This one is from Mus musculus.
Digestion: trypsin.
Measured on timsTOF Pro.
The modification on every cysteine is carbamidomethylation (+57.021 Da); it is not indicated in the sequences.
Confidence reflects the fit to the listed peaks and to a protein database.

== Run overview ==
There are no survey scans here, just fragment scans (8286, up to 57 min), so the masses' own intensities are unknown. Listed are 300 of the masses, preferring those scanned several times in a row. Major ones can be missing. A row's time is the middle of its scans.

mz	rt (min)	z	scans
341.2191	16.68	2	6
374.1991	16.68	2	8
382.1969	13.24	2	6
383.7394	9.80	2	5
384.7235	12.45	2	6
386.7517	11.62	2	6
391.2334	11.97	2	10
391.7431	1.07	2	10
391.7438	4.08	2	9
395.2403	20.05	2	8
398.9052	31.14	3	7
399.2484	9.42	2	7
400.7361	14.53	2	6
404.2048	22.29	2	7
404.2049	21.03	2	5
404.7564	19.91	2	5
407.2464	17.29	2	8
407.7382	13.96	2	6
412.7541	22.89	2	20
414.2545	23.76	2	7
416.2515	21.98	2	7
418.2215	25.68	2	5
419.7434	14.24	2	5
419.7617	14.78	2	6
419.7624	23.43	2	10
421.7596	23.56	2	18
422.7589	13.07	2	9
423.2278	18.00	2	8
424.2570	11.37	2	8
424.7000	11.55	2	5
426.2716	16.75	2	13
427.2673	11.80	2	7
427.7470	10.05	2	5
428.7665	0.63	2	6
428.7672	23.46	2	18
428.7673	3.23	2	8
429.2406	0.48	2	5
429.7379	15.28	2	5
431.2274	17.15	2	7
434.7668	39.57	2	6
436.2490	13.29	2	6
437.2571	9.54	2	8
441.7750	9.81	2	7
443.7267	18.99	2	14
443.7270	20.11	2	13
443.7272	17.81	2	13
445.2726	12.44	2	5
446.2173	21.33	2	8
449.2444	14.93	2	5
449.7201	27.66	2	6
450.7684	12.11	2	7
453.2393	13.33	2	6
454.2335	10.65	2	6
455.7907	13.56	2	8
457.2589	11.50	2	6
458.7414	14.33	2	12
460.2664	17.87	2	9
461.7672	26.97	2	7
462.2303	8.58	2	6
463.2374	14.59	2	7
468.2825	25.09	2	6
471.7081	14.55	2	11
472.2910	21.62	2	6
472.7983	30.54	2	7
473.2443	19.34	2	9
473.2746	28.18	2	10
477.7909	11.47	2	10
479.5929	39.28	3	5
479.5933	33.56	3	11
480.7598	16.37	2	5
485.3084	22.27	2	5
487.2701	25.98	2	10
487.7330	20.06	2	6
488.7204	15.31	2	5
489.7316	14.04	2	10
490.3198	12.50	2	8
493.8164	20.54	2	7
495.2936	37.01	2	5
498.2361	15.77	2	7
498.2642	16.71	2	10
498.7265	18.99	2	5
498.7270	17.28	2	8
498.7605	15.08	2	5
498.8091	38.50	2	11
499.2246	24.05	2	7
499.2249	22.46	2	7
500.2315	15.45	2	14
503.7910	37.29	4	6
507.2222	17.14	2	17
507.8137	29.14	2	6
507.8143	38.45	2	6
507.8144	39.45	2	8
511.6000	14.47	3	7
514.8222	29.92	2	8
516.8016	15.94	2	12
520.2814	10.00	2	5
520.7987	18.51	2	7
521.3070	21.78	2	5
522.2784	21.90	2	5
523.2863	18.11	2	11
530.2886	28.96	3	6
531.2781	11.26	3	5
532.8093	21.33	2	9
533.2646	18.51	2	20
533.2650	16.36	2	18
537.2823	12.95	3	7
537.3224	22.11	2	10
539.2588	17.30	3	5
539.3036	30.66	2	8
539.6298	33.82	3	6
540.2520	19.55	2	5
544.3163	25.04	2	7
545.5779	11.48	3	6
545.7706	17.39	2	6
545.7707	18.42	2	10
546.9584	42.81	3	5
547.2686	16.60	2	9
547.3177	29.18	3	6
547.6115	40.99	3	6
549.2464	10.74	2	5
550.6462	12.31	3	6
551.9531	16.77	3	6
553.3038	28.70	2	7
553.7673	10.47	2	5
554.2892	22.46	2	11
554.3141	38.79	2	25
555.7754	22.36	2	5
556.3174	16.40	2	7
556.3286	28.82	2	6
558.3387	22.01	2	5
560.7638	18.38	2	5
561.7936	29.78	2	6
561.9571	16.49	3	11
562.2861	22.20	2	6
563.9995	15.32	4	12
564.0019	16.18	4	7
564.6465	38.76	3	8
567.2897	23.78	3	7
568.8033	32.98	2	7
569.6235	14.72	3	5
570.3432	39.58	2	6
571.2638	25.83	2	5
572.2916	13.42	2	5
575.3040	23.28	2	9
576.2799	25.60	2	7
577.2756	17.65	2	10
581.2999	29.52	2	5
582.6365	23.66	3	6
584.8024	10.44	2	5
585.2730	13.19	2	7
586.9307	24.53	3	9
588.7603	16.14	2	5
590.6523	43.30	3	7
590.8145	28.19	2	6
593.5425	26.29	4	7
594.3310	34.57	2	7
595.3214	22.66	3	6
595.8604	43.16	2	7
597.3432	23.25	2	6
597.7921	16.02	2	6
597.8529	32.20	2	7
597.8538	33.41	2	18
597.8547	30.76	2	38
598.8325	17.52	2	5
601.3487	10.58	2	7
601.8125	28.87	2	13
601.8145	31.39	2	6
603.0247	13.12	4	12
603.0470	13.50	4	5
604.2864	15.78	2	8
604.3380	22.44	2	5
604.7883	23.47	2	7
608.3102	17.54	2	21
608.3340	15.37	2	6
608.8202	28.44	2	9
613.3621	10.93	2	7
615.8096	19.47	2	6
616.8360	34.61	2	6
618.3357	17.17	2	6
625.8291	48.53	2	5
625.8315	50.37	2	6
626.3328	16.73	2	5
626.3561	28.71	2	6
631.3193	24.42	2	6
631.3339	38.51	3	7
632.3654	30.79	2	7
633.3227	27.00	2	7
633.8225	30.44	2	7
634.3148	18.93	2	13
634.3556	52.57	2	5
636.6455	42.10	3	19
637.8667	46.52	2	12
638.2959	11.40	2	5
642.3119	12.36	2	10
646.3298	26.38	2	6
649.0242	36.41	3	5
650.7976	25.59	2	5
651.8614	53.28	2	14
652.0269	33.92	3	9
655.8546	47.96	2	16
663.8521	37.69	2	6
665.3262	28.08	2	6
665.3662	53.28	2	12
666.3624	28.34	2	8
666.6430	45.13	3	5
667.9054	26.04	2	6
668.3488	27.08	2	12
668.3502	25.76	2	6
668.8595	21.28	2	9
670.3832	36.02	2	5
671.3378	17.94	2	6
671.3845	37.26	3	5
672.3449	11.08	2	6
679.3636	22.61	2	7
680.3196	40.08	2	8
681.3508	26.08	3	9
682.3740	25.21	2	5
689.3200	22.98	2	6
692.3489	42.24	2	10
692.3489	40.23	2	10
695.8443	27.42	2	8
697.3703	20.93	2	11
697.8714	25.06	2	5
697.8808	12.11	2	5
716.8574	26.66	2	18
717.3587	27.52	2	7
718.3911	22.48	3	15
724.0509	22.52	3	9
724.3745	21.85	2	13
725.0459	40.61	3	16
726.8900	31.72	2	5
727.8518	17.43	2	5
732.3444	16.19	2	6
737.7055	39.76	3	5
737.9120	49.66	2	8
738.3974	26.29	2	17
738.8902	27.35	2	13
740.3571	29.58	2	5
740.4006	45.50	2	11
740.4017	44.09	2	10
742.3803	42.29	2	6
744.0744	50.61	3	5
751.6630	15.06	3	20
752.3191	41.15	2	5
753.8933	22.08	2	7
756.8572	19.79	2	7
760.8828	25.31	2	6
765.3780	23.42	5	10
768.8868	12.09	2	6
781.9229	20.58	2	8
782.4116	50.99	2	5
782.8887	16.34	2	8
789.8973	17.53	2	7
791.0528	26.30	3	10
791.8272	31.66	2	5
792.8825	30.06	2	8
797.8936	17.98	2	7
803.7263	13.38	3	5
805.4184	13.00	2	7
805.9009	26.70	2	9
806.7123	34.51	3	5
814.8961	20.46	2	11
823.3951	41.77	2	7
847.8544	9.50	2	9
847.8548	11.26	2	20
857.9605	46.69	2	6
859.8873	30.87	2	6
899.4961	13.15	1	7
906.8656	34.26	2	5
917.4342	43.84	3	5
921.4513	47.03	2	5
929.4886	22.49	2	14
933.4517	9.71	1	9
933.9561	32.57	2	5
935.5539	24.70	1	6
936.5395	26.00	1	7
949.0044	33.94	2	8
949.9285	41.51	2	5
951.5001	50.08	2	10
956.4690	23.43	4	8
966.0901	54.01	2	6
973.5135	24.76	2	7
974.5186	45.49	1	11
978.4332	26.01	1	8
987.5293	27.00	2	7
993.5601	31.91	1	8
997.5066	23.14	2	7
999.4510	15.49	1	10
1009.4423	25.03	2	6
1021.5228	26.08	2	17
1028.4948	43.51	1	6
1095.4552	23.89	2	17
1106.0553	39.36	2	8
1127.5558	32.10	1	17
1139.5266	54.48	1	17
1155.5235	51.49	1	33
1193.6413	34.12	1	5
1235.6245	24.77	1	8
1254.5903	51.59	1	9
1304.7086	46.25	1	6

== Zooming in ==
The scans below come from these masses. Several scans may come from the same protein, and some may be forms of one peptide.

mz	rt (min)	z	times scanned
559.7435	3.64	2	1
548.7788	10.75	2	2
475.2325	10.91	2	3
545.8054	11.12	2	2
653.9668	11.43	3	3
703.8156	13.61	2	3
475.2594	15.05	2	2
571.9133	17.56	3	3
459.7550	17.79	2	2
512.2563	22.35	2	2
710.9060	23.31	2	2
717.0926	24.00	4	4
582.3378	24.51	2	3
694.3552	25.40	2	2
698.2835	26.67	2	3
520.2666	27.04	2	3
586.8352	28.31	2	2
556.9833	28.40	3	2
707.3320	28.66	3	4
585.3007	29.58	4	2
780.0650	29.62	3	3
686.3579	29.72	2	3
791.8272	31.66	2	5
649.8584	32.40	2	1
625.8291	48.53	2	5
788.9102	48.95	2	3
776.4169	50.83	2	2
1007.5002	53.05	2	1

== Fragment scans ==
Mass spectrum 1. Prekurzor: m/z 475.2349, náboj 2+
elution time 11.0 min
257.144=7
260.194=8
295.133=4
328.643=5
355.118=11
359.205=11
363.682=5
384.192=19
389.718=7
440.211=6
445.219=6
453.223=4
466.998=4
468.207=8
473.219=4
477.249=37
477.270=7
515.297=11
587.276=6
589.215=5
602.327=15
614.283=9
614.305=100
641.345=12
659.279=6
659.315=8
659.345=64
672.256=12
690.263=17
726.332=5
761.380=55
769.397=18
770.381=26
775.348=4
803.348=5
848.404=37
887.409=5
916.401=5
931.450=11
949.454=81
Top candidate: TSFHGCIK - 0.99
Identified fragments: [(260.194, "y2"), (477.249, "y4"), (614.305, "y5"), (761.380, "y6"), (848.404, "y7"), (473.219, "b4"), (690.263, "b6"), (803.348, "b7"), (672.256, "b6-H2O"), (445.219, "a4"), (775.348, "a7"), (949.454, "prec"), (355.118, "internal HGC")]

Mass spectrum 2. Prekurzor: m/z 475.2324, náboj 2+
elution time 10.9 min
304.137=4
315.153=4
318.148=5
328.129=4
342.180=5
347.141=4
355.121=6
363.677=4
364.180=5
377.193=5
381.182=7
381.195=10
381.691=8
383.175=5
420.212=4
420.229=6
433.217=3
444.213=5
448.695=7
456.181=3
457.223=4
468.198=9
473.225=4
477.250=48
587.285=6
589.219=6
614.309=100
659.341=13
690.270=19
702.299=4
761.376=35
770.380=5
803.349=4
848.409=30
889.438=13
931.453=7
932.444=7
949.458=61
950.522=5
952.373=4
The same precursor as scan 1 and at about the same time. The peaks in common include scan 1's b6, b7, y4, y5, y6 and y7.
Top candidate: TSFHGCIK - 0.99
Identified fragments: [(420.229, "y3"), (477.250, "y4"), (614.309, "y5"), (761.376, "y6"), (381.195, "y6(2+)"), (848.409, "y7"), (690.270, "b6"), (803.349, "b7"), (318.148, "b3-H2O"), (949.458, "prec"), (355.121, "internal HGC")]

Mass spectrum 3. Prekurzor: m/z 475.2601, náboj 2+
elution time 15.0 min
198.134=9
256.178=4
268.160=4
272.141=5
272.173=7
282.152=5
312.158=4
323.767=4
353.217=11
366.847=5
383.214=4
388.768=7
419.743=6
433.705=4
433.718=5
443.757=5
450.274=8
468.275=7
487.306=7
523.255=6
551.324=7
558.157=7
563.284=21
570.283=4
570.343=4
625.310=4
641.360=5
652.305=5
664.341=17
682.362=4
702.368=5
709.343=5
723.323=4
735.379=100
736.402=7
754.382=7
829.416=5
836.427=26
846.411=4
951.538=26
Top candidate: ITATYQPR - 0.99
Identified fragments: [(272.173, "y2"), (282.152, "y4(2+)"), (664.341, "y5"), (735.379, "y6"), (836.427, "y7")]

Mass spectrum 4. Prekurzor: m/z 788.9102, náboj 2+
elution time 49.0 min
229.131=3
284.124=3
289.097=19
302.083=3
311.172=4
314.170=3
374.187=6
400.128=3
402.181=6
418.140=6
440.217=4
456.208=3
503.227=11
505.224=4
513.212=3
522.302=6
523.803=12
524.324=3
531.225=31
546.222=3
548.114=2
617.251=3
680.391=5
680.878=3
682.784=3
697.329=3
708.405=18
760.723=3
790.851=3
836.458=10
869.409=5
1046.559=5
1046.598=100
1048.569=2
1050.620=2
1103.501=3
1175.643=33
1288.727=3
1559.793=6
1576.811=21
Top candidate: GCALEPIQSVSFLR - 0.99
Identified fragments: [(522.302, "y4"), (708.405, "y6"), (836.458, "y7"), (1046.598, "y9"), (523.803, "y9(2+)"), (1175.643, "y10"), (1288.727, "y11"), (680.391, "y12(2+)"), (289.097, "b3"), (402.181, "b4"), (531.225, "b5"), (869.409, "b8"), (513.212, "b5-H2O"), (374.187, "a4"), (503.227, "a5"), (1576.811, "prec"), (314.170, "internal ALE")]

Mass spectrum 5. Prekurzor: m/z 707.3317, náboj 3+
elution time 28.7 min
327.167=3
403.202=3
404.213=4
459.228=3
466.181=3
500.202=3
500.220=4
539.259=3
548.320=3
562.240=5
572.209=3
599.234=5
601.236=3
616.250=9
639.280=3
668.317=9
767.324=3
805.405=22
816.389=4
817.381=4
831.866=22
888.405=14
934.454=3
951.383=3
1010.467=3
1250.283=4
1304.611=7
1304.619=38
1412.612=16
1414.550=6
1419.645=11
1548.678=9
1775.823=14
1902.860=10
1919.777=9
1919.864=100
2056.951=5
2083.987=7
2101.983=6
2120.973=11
Top candidate: TVGSLNEDPCIEPCLCKK - 0.99
Identified fragments: [(548.320, "y4"), (805.405, "y6"), (403.202, "y6(2+)"), (934.454, "y7"), (1304.619, "y10"), (1419.645, "y11"), (1548.678, "y12"), (831.866, "y13(2+)"), (1775.823, "y14"), (888.405, "y14(2+)"), (1919.864, "y16"), (816.389, "b8"), (1412.612, "b13"), (1902.860, "y16-NH3"), (327.167, "b4-H2O"), (500.220, "internal PCIE")]

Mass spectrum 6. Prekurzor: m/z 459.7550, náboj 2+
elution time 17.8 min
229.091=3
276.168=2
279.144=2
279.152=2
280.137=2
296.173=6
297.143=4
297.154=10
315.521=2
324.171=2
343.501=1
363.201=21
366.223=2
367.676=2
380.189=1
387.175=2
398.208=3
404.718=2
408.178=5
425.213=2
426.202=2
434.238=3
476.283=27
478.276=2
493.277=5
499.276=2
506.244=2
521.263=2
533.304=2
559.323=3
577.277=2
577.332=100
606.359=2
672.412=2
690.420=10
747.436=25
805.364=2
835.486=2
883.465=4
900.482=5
Top candidate: GNGLTISTR - 0.99
Identified fragments: [(276.168, "y2"), (363.201, "y3"), (476.283, "y4"), (577.332, "y5"), (690.420, "y6"), (747.436, "y7"), (229.091, "b3"), (559.323, "y5-H2O"), (672.412, "y6-H2O"), (324.171, "b4-H2O"), (425.213, "b5-H2O"), (426.202, "b5-NH3")]

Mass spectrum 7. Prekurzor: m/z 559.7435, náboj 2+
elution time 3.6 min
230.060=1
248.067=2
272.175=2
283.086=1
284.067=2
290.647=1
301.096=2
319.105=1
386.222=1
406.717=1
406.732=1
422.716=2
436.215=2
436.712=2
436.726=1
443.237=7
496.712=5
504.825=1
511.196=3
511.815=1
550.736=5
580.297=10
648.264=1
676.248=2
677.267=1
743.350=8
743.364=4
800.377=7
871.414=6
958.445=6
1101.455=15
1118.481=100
Top candidate: CSAGYHGNPR - 0.99
Identified fragments: [(272.175, "y2"), (386.222, "y3"), (443.237, "y4"), (580.297, "y5"), (290.647, "y5(2+)"), (743.364, "y6"), (800.377, "y7"), (871.414, "y8"), (436.215, "y8(2+)"), (958.445, "y9"), (248.067, "b2"), (319.105, "b3"), (676.248, "b6"), (230.060, "b2-H2O"), (301.096, "b3-H2O"), (550.736, "prec-H2O(2+)"), (1118.481, "prec")]

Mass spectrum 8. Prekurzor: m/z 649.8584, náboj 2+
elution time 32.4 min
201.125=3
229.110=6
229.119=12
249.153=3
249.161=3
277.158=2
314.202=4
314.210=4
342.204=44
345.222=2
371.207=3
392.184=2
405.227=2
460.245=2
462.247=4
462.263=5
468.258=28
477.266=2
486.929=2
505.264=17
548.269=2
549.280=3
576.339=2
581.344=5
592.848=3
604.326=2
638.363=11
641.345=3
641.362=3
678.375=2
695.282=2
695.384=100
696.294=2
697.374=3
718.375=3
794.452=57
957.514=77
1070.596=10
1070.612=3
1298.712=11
Top candidate: DLIYVGGLPHSK - 0.99
Identified fragments: [(371.207, "y3"), (468.258, "y4"), (581.344, "y5"), (638.363, "y6"), (695.384, "y7"), (794.452, "y8"), (957.514, "y9"), (1070.596, "y10"), (229.119, "b2"), (342.204, "b3"), (505.264, "b4"), (604.326, "b5"), (718.375, "b7"), (201.125, "a2"), (314.210, "a3"), (576.339, "a5"), (641.345, "prec-NH3(2+)"), (1298.712, "prec"), (405.227, "internal GLPH")]

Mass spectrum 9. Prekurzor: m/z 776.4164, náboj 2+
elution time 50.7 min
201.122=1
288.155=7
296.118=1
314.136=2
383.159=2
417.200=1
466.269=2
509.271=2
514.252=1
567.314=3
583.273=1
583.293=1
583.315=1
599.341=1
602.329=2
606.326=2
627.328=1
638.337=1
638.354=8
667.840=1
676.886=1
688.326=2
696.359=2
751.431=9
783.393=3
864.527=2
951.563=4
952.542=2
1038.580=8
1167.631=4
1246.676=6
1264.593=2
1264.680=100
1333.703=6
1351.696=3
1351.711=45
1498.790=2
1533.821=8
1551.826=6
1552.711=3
Top candidate: SLSPESSLLATFATK - 0.99
Identified fragments: [(466.269, "y4"), (567.314, "y5"), (638.354, "y6"), (751.431, "y7"), (864.527, "y8"), (951.563, "y9"), (1038.580, "y10"), (1167.631, "y11"), (1264.680, "y12"), (1351.711, "y13"), (201.122, "b2"), (288.155, "b3"), (514.252, "b5"), (688.326, "b7"), (1246.676, "y12-H2O"), (1333.703, "y13-H2O"), (667.840, "y13-NH3(2+)"), (583.273, "b6-H2O"), (783.393, "b8-H2O"), (1551.826, "prec"), (314.136, "internal SPE"), (417.200, "internal ESSL")]

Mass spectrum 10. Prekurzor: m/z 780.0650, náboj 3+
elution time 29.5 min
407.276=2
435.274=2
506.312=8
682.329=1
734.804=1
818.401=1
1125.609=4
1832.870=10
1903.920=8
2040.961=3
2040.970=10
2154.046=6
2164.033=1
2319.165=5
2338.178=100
Top candidate: ALLHAPTGSYSDGQEHSISLVR - 0.90
Identified fragments: [(1125.609, "y10"), (1832.870, "y17"), (1903.920, "y18"), (2040.970, "y19"), (2154.046, "y20"), (435.274, "b4"), (506.312, "b5"), (2164.033, "b21"), (407.276, "a4"), (2338.178, "prec")]

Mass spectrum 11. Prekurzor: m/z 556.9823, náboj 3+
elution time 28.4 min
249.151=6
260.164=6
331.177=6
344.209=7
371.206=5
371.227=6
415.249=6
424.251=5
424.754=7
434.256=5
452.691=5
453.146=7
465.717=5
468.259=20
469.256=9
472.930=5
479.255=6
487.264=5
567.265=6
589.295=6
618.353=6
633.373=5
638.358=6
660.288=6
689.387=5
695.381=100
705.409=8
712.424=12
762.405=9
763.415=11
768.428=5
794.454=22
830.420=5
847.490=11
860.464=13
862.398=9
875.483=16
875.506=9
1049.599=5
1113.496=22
Relative to scan 8, the neutral mass is about 370.22 Da heavier. The peaks in common include that scan's y3, y4, y6, y7 and y8. Shifted by that mass: that scan's b3 to 712.424 (b6 here), b4 to 875.483 (b7 here).
Top candidate: LEKDLIYVGGLPHSK - 0.99
Identified fragments: [(371.206, "y3"), (468.259, "y4"), (638.358, "y6"), (695.381, "y7"), (794.454, "y8"), (479.255, "y9(2+)"), (371.227, "b3"), (712.424, "b6"), (875.483, "b7"), (847.490, "a7")]

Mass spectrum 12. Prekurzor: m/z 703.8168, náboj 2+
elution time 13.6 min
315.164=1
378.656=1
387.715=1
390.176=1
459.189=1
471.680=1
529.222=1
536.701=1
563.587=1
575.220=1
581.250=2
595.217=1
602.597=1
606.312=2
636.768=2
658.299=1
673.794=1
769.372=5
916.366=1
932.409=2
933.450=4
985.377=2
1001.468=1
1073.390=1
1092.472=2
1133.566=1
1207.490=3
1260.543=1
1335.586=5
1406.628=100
Top candidate: AKDCYYDSSVAK - 0.99
Identified fragments: [(606.312, "y6"), (769.372, "y7"), (1092.472, "y9"), (1207.490, "y10"), (1335.586, "y11"), (315.164, "b3"), (916.366, "b7"), (1260.543, "b11"), (985.377, "b8-H2O"), (1073.390, "b9-NH3"), (536.701, "b9-H2O(2+)"), (1406.628, "prec")]

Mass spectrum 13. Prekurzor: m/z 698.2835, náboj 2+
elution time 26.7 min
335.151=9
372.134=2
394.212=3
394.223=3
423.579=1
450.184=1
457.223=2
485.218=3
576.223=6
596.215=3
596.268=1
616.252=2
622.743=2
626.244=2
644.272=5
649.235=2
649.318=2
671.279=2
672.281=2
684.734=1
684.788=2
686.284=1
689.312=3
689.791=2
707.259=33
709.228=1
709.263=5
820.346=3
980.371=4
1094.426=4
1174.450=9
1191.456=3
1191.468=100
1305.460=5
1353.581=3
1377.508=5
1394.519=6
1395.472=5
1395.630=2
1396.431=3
Top candidate: GFPNCIPCDCR - 0.99
Identified fragments: [(335.151, "y2"), (450.184, "y3"), (707.259, "y5"), (820.346, "y6"), (980.371, "y7"), (1094.426, "y8"), (1191.468, "y9"), (576.223, "b5"), (689.312, "b6"), (1174.450, "y9-NH3"), (672.281, "b6-NH3"), (372.134, "internal PNC"), (485.218, "internal PNCI")]

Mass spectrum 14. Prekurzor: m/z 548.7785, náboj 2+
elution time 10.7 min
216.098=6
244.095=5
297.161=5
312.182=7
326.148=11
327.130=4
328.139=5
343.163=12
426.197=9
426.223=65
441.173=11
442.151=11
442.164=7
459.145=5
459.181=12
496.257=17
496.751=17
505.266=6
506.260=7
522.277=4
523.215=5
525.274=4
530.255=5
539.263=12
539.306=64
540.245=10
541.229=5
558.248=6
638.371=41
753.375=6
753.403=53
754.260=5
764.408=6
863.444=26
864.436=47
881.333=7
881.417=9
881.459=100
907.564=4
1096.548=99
Top candidate: SQQDVLGGHR - 0.99
Identified fragments: [(312.182, "y2"), (426.223, "y4"), (539.306, "y5"), (638.371, "y6"), (753.403, "y7"), (881.459, "y8"), (505.266, "y9(2+)"), (216.098, "b2"), (459.181, "b4"), (558.248, "b5"), (522.277, "y5-NH3"), (863.444, "y8-H2O"), (864.436, "y8-NH3"), (496.257, "y9-H2O(2+)"), (496.751, "y9-NH3(2+)"), (326.148, "b3-H2O"), (327.130, "b3-NH3"), (441.173, "b4-H2O"), (442.151, "b4-NH3"), (540.245, "b5-H2O"), (541.229, "b5-NH3"), (530.255, "a5"), (1096.548, "prec"), (244.095, "internal QD"), (343.163, "internal QDV")]

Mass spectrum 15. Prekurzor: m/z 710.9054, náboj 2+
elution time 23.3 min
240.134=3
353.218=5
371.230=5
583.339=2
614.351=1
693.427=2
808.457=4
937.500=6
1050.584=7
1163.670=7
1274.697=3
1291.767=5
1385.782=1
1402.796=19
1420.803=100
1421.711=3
Top candidate: EKIIEDKTFGLK - 0.99
Identified fragments: [(693.427, "y6"), (808.457, "y7"), (937.500, "y8"), (1050.584, "y9"), (1163.670, "y10"), (1291.767, "y11"), (371.230, "b3"), (1274.697, "b11"), (240.134, "b2-H2O"), (353.218, "b3-H2O"), (1420.803, "prec")]

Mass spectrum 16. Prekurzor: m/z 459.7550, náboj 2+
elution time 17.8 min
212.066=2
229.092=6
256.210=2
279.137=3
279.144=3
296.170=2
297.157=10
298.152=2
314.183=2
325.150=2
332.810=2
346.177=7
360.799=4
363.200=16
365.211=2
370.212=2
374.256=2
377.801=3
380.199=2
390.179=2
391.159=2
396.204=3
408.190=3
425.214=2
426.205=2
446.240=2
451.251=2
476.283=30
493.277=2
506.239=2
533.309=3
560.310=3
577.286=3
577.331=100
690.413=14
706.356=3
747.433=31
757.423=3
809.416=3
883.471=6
The same precursor as scan 6 and at about the same time. Recurring here: that scan's b3, y3, y4, y5, y6 and y7.
Top candidate: GNGLTISTR - 0.99
Identified fragments: [(363.200, "y3"), (476.283, "y4"), (577.331, "y5"), (690.413, "y6"), (747.433, "y7"), (229.092, "b3"), (346.177, "y3-NH3"), (560.310, "y5-NH3"), (365.211, "y7-H2O(2+)"), (212.066, "b3-NH3"), (325.150, "b4-NH3"), (425.214, "b5-H2O")]

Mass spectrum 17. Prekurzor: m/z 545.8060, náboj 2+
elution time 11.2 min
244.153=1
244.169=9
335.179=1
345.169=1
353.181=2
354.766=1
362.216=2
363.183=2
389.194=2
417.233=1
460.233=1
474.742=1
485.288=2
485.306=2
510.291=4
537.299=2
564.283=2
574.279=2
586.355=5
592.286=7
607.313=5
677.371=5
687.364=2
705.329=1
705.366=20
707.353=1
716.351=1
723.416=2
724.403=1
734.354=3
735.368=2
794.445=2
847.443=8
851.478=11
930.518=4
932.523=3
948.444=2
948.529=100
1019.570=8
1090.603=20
Top candidate: AAPGAHTGAIPK - 0.99
Identified fragments: [(244.169, "y2"), (485.306, "y5"), (586.355, "y6"), (723.416, "y7"), (362.216, "y7(2+)"), (794.445, "y8"), (851.478, "y9"), (948.529, "y10"), (1019.570, "y11"), (510.291, "y11(2+)"), (734.354, "b9"), (847.443, "b10"), (417.233, "y9-H2O(2+)"), (930.518, "y10-H2O"), (716.351, "b9-H2O"), (537.299, "prec-NH3(2+)"), (1090.603, "prec")]

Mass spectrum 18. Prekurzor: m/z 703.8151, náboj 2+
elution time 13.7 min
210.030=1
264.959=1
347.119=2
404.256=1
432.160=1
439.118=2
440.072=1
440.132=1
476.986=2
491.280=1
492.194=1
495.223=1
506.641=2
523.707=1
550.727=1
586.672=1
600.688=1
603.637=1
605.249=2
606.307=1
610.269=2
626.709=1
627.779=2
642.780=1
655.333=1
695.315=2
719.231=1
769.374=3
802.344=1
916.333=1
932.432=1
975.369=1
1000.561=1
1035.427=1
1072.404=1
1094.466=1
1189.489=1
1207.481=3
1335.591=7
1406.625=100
Same precursor as scan 12 and at about the same time. Shared peaks include scan 12's y6, y7, y10 and y11.
Top candidate: AKDCYYDSSVAK - 0.90
Identified fragments: [(404.256, "y4"), (491.280, "y5"), (606.307, "y6"), (769.374, "y7"), (932.432, "y8"), (1207.481, "y10"), (1335.591, "y11"), (916.333, "b7"), (1189.489, "b10"), (1072.404, "b9-H2O"), (695.315, "prec-NH3(2+)"), (1406.625, "prec")]

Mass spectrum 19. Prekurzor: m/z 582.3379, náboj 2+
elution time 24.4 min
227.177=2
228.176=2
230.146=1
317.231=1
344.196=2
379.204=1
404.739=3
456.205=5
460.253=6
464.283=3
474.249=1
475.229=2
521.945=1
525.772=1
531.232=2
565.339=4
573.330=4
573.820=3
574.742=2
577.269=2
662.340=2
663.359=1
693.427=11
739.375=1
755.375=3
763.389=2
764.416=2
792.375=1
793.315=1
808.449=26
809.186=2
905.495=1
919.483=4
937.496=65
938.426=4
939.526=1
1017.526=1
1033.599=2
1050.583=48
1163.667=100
Relative to scan 15, the neutral mass is about 257.13 Da lighter. The peaks in common include that scan's y6, y7, y8 and y9.
Top candidate: IIEDKTFGLK - 0.99
Identified fragments: [(464.283, "y4"), (565.339, "y5"), (693.427, "y6"), (808.449, "y7"), (404.739, "y7(2+)"), (937.496, "y8"), (1050.583, "y9"), (227.177, "b2"), (919.483, "y8-H2O"), (460.253, "y8-H2O(2+)"), (573.330, "prec-H2O(2+)"), (573.820, "prec-NH3(2+)"), (1163.667, "prec")]

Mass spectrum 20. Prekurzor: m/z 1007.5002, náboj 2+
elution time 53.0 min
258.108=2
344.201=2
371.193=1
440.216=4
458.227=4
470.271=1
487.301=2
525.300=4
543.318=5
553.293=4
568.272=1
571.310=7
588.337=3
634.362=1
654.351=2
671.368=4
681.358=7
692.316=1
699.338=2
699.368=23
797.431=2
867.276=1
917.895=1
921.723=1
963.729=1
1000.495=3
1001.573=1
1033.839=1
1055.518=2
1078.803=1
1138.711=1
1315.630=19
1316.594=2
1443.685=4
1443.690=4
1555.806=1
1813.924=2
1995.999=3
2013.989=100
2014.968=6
Top candidate: AEGLSLQPYEEYFNVVR - 0.99
Identified fragments: [(487.301, "y4"), (634.362, "y5"), (797.431, "y6"), (1055.518, "y8"), (1315.630, "y10"), (1443.690, "y11"), (1813.924, "y15"), (258.108, "b3"), (371.193, "b4"), (458.227, "b5"), (571.310, "b6"), (699.368, "b7"), (470.271, "y4-NH3"), (440.216, "b5-H2O"), (553.293, "b6-H2O"), (681.358, "b7-H2O"), (543.318, "a6"), (2013.989, "prec")]

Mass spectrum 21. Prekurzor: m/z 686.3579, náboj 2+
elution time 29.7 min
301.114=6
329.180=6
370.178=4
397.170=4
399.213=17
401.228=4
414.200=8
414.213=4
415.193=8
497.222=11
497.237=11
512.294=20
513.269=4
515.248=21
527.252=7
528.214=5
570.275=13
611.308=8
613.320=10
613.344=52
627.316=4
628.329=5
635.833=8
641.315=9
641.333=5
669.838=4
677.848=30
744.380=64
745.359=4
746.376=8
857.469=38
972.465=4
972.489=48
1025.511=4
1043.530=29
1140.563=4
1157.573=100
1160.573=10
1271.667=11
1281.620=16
Top candidate: TLNADLMTLSHR - 0.99
Identified fragments: [(399.213, "y3"), (512.294, "y4"), (613.344, "y5"), (744.380, "y6"), (857.469, "y7"), (972.489, "y8"), (1043.530, "y9"), (1157.573, "y10"), (635.833, "y11(2+)"), (329.180, "b3"), (515.248, "b5"), (628.329, "b6"), (1025.511, "y9-H2O"), (513.269, "y9-H2O(2+)"), (1140.563, "y10-NH3"), (570.275, "y10-H2O(2+)"), (627.316, "y11-NH3(2+)"), (497.237, "b5-H2O"), (611.308, "b6-NH3"), (677.848, "prec-NH3(2+)"), (301.114, "internal NAD"), (414.200, "internal LNAD")]

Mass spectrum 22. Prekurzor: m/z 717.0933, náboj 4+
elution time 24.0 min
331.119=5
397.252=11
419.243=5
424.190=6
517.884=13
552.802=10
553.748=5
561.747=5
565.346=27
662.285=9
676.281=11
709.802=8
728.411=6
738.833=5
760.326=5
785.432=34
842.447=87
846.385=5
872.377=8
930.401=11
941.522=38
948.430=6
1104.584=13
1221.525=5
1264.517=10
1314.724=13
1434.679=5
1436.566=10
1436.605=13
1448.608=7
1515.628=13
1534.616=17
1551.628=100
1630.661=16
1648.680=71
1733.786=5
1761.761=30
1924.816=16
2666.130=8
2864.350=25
Top candidate: AESPHTHSTSADTNDPIYVGGYPAHIK - 0.99
Identified fragments: [(397.252, "y3"), (565.346, "y5"), (728.411, "y6"), (785.432, "y7"), (842.447, "y8"), (941.522, "y9"), (1104.584, "y10"), (552.802, "y10(2+)"), (1314.724, "y12"), (760.326, "b7"), (424.190, "b8(2+)"), (948.430, "b9"), (553.748, "b11(2+)"), (1221.525, "b12"), (1436.605, "b14"), (1551.628, "b15"), (517.884, "b15(3+)"), (1648.680, "b16"), (1761.761, "b17"), (1924.816, "b18"), (930.401, "b9-H2O"), (709.802, "b14-H2O(2+)"), (1534.616, "b15-NH3"), (1630.661, "b16-H2O"), (872.377, "b17-H2O(2+)"), (419.243, "internal PAHI")]

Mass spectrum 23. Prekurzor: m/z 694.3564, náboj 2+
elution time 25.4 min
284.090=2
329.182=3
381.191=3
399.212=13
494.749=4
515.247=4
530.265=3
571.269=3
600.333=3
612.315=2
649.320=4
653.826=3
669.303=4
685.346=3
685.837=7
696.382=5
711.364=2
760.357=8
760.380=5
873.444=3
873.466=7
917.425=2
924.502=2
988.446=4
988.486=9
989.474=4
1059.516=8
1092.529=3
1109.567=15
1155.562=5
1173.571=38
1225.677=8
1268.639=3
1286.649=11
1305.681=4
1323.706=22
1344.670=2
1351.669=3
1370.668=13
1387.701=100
Relative to scan 21, the neutral mass is about 16.00 Da heavier. Shared peaks include that scan's b3, b5 and y3. Moved by the same mass: scan 21's y6 to 760.380, y7 to 873.466, y8 to 988.486, y9 to 1059.516, y10 to 1173.571.
Top candidate: TLNADLM(+15.99)TLSHR - 0.99
Identified fragments: [(399.212, "y3"), (760.380, "y6"), (873.466, "y7"), (988.486, "y8"), (494.749, "y8(2+)"), (1059.516, "y9"), (530.265, "y9(2+)"), (1173.571, "y10"), (1286.649, "y11"), (329.182, "b3"), (515.247, "b5"), (696.382, "y6-CH4SO"), (1109.567, "y10-CH4SO"), (1155.562, "y10-H2O"), (1268.639, "y11-H2O"), (711.364, "b7-CH4SO"), (685.346, "prec-H2O(2+)"), (685.837, "prec-NH3(2+)"), (1387.701, "prec")]

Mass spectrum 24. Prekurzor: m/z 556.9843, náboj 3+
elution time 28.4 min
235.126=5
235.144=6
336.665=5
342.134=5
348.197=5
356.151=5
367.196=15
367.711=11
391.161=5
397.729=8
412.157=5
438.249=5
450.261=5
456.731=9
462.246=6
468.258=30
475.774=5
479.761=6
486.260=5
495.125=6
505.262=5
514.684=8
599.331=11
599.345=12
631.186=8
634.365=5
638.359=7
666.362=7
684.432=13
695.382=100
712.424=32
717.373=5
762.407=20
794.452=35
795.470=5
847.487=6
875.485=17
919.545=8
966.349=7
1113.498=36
Same precursor as scan 11 and at about the same time. Recurring here: scan 11's b6, b7, y4, y6, y7 and y8.
Top candidate: LEKDLIYVGGLPHSK - 0.99
Identified fragments: [(468.258, "y4"), (638.359, "y6"), (695.382, "y7"), (348.197, "y7(2+)"), (794.452, "y8"), (397.729, "y8(2+)"), (486.260, "b4"), (599.345, "b5"), (712.424, "b6"), (875.485, "b7"), (438.249, "b7(2+)"), (684.432, "a6"), (847.487, "a7"), (505.262, "internal DLIY")]

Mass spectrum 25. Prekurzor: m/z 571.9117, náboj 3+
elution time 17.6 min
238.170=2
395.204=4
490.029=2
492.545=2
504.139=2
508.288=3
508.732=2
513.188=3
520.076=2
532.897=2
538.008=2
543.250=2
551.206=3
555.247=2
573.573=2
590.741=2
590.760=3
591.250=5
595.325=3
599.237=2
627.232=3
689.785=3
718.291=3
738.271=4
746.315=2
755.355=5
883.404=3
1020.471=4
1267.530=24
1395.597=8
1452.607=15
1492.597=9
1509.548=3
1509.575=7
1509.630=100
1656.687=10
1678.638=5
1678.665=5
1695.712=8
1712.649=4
Top candidate: GFGGQSCHQCSLGYR - 0.99
Identified fragments: [(395.204, "y3"), (508.288, "y4"), (595.325, "y5"), (755.355, "y6"), (883.404, "y7"), (1020.471, "y8"), (590.760, "y9(2+)"), (1267.530, "y10"), (1395.597, "y11"), (1452.607, "y12"), (1509.630, "y13"), (1656.687, "y14"), (689.785, "y11-NH3(2+)"), (718.291, "y12-NH3(2+)"), (1492.597, "y13-NH3"), (746.315, "y13-H2O(2+)"), (551.206, "b10-H2O(2+)"), (513.188, "internal QSCH")]

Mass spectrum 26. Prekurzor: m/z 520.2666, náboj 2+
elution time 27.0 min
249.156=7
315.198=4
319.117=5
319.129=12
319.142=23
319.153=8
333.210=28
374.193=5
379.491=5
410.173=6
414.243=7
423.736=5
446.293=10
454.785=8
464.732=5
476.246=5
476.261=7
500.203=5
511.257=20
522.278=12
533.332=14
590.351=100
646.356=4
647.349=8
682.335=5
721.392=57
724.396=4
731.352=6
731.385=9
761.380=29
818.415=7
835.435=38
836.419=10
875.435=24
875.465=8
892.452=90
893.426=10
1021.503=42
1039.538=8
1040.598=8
Top candidate: FGNMGSLSVK - 0.99
Identified fragments: [(333.210, "y3"), (446.293, "y4"), (533.332, "y5"), (590.351, "y6"), (721.392, "y7"), (835.435, "y8"), (892.452, "y9"), (319.142, "b3"), (893.426, "b9"), (315.198, "y3-H2O"), (818.415, "y8-NH3"), (875.435, "y9-NH3"), (511.257, "prec-H2O(2+)")]

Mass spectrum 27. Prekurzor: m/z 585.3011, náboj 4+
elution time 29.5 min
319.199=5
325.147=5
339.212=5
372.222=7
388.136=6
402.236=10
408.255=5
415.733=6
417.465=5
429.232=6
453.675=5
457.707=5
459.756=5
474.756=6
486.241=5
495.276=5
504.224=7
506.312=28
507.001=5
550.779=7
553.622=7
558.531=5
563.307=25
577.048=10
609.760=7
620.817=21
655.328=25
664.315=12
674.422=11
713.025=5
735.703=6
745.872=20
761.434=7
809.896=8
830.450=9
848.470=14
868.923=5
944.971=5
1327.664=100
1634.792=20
Top candidate: ALLHAPTGSYSDGQEHSISLVR - 0.90
Identified fragments: [(674.422, "y6"), (563.307, "y10(2+)"), (620.817, "y11(2+)"), (1327.664, "y12"), (745.872, "y13(2+)"), (1634.792, "y15"), (506.312, "b5"), (761.434, "b8"), (848.470, "b9"), (655.328, "y12-H2O(2+)"), (372.222, "b8-H2O(2+)"), (830.450, "b9-H2O"), (415.733, "b9-H2O(2+)")]

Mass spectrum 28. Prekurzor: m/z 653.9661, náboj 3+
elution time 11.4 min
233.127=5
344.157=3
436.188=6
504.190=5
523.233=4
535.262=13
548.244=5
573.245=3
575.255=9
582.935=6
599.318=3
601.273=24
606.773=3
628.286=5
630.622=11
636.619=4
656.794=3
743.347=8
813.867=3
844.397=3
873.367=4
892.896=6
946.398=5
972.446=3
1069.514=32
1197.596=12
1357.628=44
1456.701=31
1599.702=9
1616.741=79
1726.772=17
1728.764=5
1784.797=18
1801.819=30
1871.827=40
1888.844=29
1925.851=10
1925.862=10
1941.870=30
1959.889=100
Top candidate: ASGQCVCKPGATGLHCEK - 0.99
Identified fragments: [(436.188, "y3"), (573.245, "y4"), (743.347, "y6"), (844.397, "y7"), (972.446, "y9"), (1069.514, "y10"), (535.262, "y10(2+)"), (1197.596, "y11"), (1357.628, "y12"), (1456.701, "y13"), (1616.741, "y14"), (1801.819, "y16"), (1888.844, "y17"), (344.157, "b4"), (504.190, "b5"), (523.233, "b10(2+)"), (1599.702, "y14-NH3"), (1726.772, "y15-H2O"), (1784.797, "y16-NH3"), (892.896, "y16-NH3(2+)"), (1871.827, "y17-NH3"), (873.367, "b8-H2O"), (1959.889, "prec")]

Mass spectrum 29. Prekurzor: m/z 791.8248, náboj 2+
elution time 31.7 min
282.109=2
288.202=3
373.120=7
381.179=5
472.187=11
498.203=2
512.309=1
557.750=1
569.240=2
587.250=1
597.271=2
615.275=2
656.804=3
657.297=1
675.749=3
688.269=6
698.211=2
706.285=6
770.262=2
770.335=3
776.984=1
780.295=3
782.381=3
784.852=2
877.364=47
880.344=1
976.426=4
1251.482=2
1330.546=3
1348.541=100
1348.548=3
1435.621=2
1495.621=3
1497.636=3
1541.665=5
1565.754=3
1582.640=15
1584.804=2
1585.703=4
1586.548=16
Top candidate: SFPDCVPCGCDLR - 0.99
Identified fragments: [(288.202, "y2"), (877.364, "y7"), (976.426, "y8"), (1251.482, "y10"), (1348.541, "y11"), (1495.621, "y12"), (706.285, "b6"), (688.269, "b6-H2O"), (1582.640, "prec"), (373.120, "internal PDC"), (472.187, "internal PDCV"), (569.240, "internal PDCVP")]

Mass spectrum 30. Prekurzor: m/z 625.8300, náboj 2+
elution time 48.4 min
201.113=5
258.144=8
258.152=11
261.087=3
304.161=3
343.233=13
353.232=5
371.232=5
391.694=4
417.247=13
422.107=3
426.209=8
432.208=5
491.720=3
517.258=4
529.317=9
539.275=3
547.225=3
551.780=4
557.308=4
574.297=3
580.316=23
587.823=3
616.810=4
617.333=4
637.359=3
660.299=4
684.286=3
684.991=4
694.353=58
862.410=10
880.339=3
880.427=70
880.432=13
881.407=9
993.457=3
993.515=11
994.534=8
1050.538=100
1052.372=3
Top candidate: SIGLWNYIER - 0.99
Identified fragments: [(304.161, "y2"), (417.247, "y3"), (580.316, "y4"), (694.353, "y5"), (880.432, "y6"), (993.515, "y7"), (1050.538, "y8"), (258.144, "b3"), (371.232, "b4"), (557.308, "b5"), (432.208, "y6-NH3(2+)"), (517.258, "y8-NH3(2+)"), (343.233, "a4"), (529.317, "a5")]

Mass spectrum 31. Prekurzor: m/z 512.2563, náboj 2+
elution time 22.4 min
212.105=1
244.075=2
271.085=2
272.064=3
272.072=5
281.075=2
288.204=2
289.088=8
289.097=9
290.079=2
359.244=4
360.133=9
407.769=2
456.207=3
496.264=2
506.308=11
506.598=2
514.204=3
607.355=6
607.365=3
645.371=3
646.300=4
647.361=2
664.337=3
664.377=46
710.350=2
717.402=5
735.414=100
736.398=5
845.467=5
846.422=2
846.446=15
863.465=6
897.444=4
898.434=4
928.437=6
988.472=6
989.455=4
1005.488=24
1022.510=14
Top candidate: CQAGTFALR - 0.99
Identified fragments: [(288.204, "y2"), (359.244, "y3"), (506.308, "y4"), (607.355, "y5"), (664.377, "y6"), (735.414, "y7"), (863.465, "y8"), (289.097, "b2"), (360.133, "b3"), (717.402, "y7-H2O"), (845.467, "y8-H2O"), (846.446, "y8-NH3"), (271.085, "b2-H2O"), (272.072, "b2-NH3")]

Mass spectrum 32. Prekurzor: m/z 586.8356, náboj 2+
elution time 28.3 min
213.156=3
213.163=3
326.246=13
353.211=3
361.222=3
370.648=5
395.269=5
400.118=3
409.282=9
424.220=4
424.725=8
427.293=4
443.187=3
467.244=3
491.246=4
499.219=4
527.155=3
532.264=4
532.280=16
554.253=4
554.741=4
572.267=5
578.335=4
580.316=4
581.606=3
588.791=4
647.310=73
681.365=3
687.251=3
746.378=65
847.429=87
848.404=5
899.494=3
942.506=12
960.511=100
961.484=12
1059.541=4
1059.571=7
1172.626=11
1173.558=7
Top candidate: IVLTVDGNSVR - 0.99
Identified fragments: [(361.222, "y3"), (532.280, "y5"), (647.310, "y6"), (746.378, "y7"), (847.429, "y8"), (424.220, "y8(2+)"), (960.511, "y9"), (1059.571, "y10"), (213.163, "b2"), (326.246, "b3"), (427.293, "b4"), (899.494, "b9"), (942.506, "y9-H2O"), (409.282, "b4-H2O")]

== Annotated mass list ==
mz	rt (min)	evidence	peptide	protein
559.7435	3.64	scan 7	CSAGYHGNPR	Lama1
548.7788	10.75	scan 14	SQQDVLGGHR	Lama1
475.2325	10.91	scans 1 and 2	TSFHGCIK	Lama1
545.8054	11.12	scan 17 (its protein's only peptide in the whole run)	AAPGAHTGAIPK	Armcx2 (rests on one peptide)
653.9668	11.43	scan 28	ASGQCVCKPGATGLHCEK	Lama1
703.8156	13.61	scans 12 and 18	AKDCYYDSSVAK	Lama1
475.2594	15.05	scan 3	ITATYQPR	Lama1
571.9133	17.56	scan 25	GFGGQSCHQCSLGYR	Lama1
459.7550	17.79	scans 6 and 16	GNGLTISTR	Lama1
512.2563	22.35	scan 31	CQAGTFALR	Lama1
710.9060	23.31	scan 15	EKIIEDKTFGLK	Zc3h15
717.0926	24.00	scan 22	AESPHTHSTSADTNDPIYVGGYPAHIK	Lama1
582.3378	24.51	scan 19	IIEDKTFGLK	Zc3h15
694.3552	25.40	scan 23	TLNADLM(+15.99)TLSHR	Lama1
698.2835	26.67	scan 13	GFPNCIPCDCR	Lama1
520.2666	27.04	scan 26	FGNMGSLSVK	Lama1
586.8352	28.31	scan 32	IVLTVDGNSVR	Lama1
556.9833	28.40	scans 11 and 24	LEKDLIYVGGLPHSK	Lama1
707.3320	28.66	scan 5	TVGSLNEDPCIEPCLCKK	Lama1
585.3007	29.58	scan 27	ALLHAPTGSYSDGQEHSISLVR	Lama1
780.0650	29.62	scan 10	ALLHAPTGSYSDGQEHSISLVR	Lama1
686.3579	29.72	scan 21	TLNADLMTLSHR	Lama1
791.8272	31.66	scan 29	SFPDCVPCGCDLR	Lama1
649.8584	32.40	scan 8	DLIYVGGLPHSK	Lama1
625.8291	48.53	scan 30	SIGLWNYIER	Lama1
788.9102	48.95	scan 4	GCALEPIQSVSFLR	Lama1
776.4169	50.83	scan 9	SLSPESSLLATFATK	Lama1
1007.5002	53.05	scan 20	AEGLSLQPYEEYFNVVR	Lama1

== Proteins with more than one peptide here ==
- Scans 1, 2, 3, 4, 5, 6, 7, 8, 9, 10, 11, 12, 13, 14, 16, 18, 20, 21, 22, 23, 24, 25, 26, 27, 28, 29, 30, 31 and 32: 23 peptides of Laminin subunit alpha-1 (Lama1, P19137). These scans cover residues 240-251, 340-351, 454-482, 548-557, 621-646, 1075-1102, 1139-1147, 1498-1507, 1531-1548, 2216-2225, 2288-2297, 2436-2450, 2487-2500, 2510-2524, 2575-2596, 2647-2654, 2968-2975 and 2997-3034 of its 3083 residues.
- Scans 15 and 19: 2 peptides of Zinc finger CCCH domain-containing protein 15 (Zc3h15, Q3TIV5). These scans cover residues 21-32 of its 426 residues.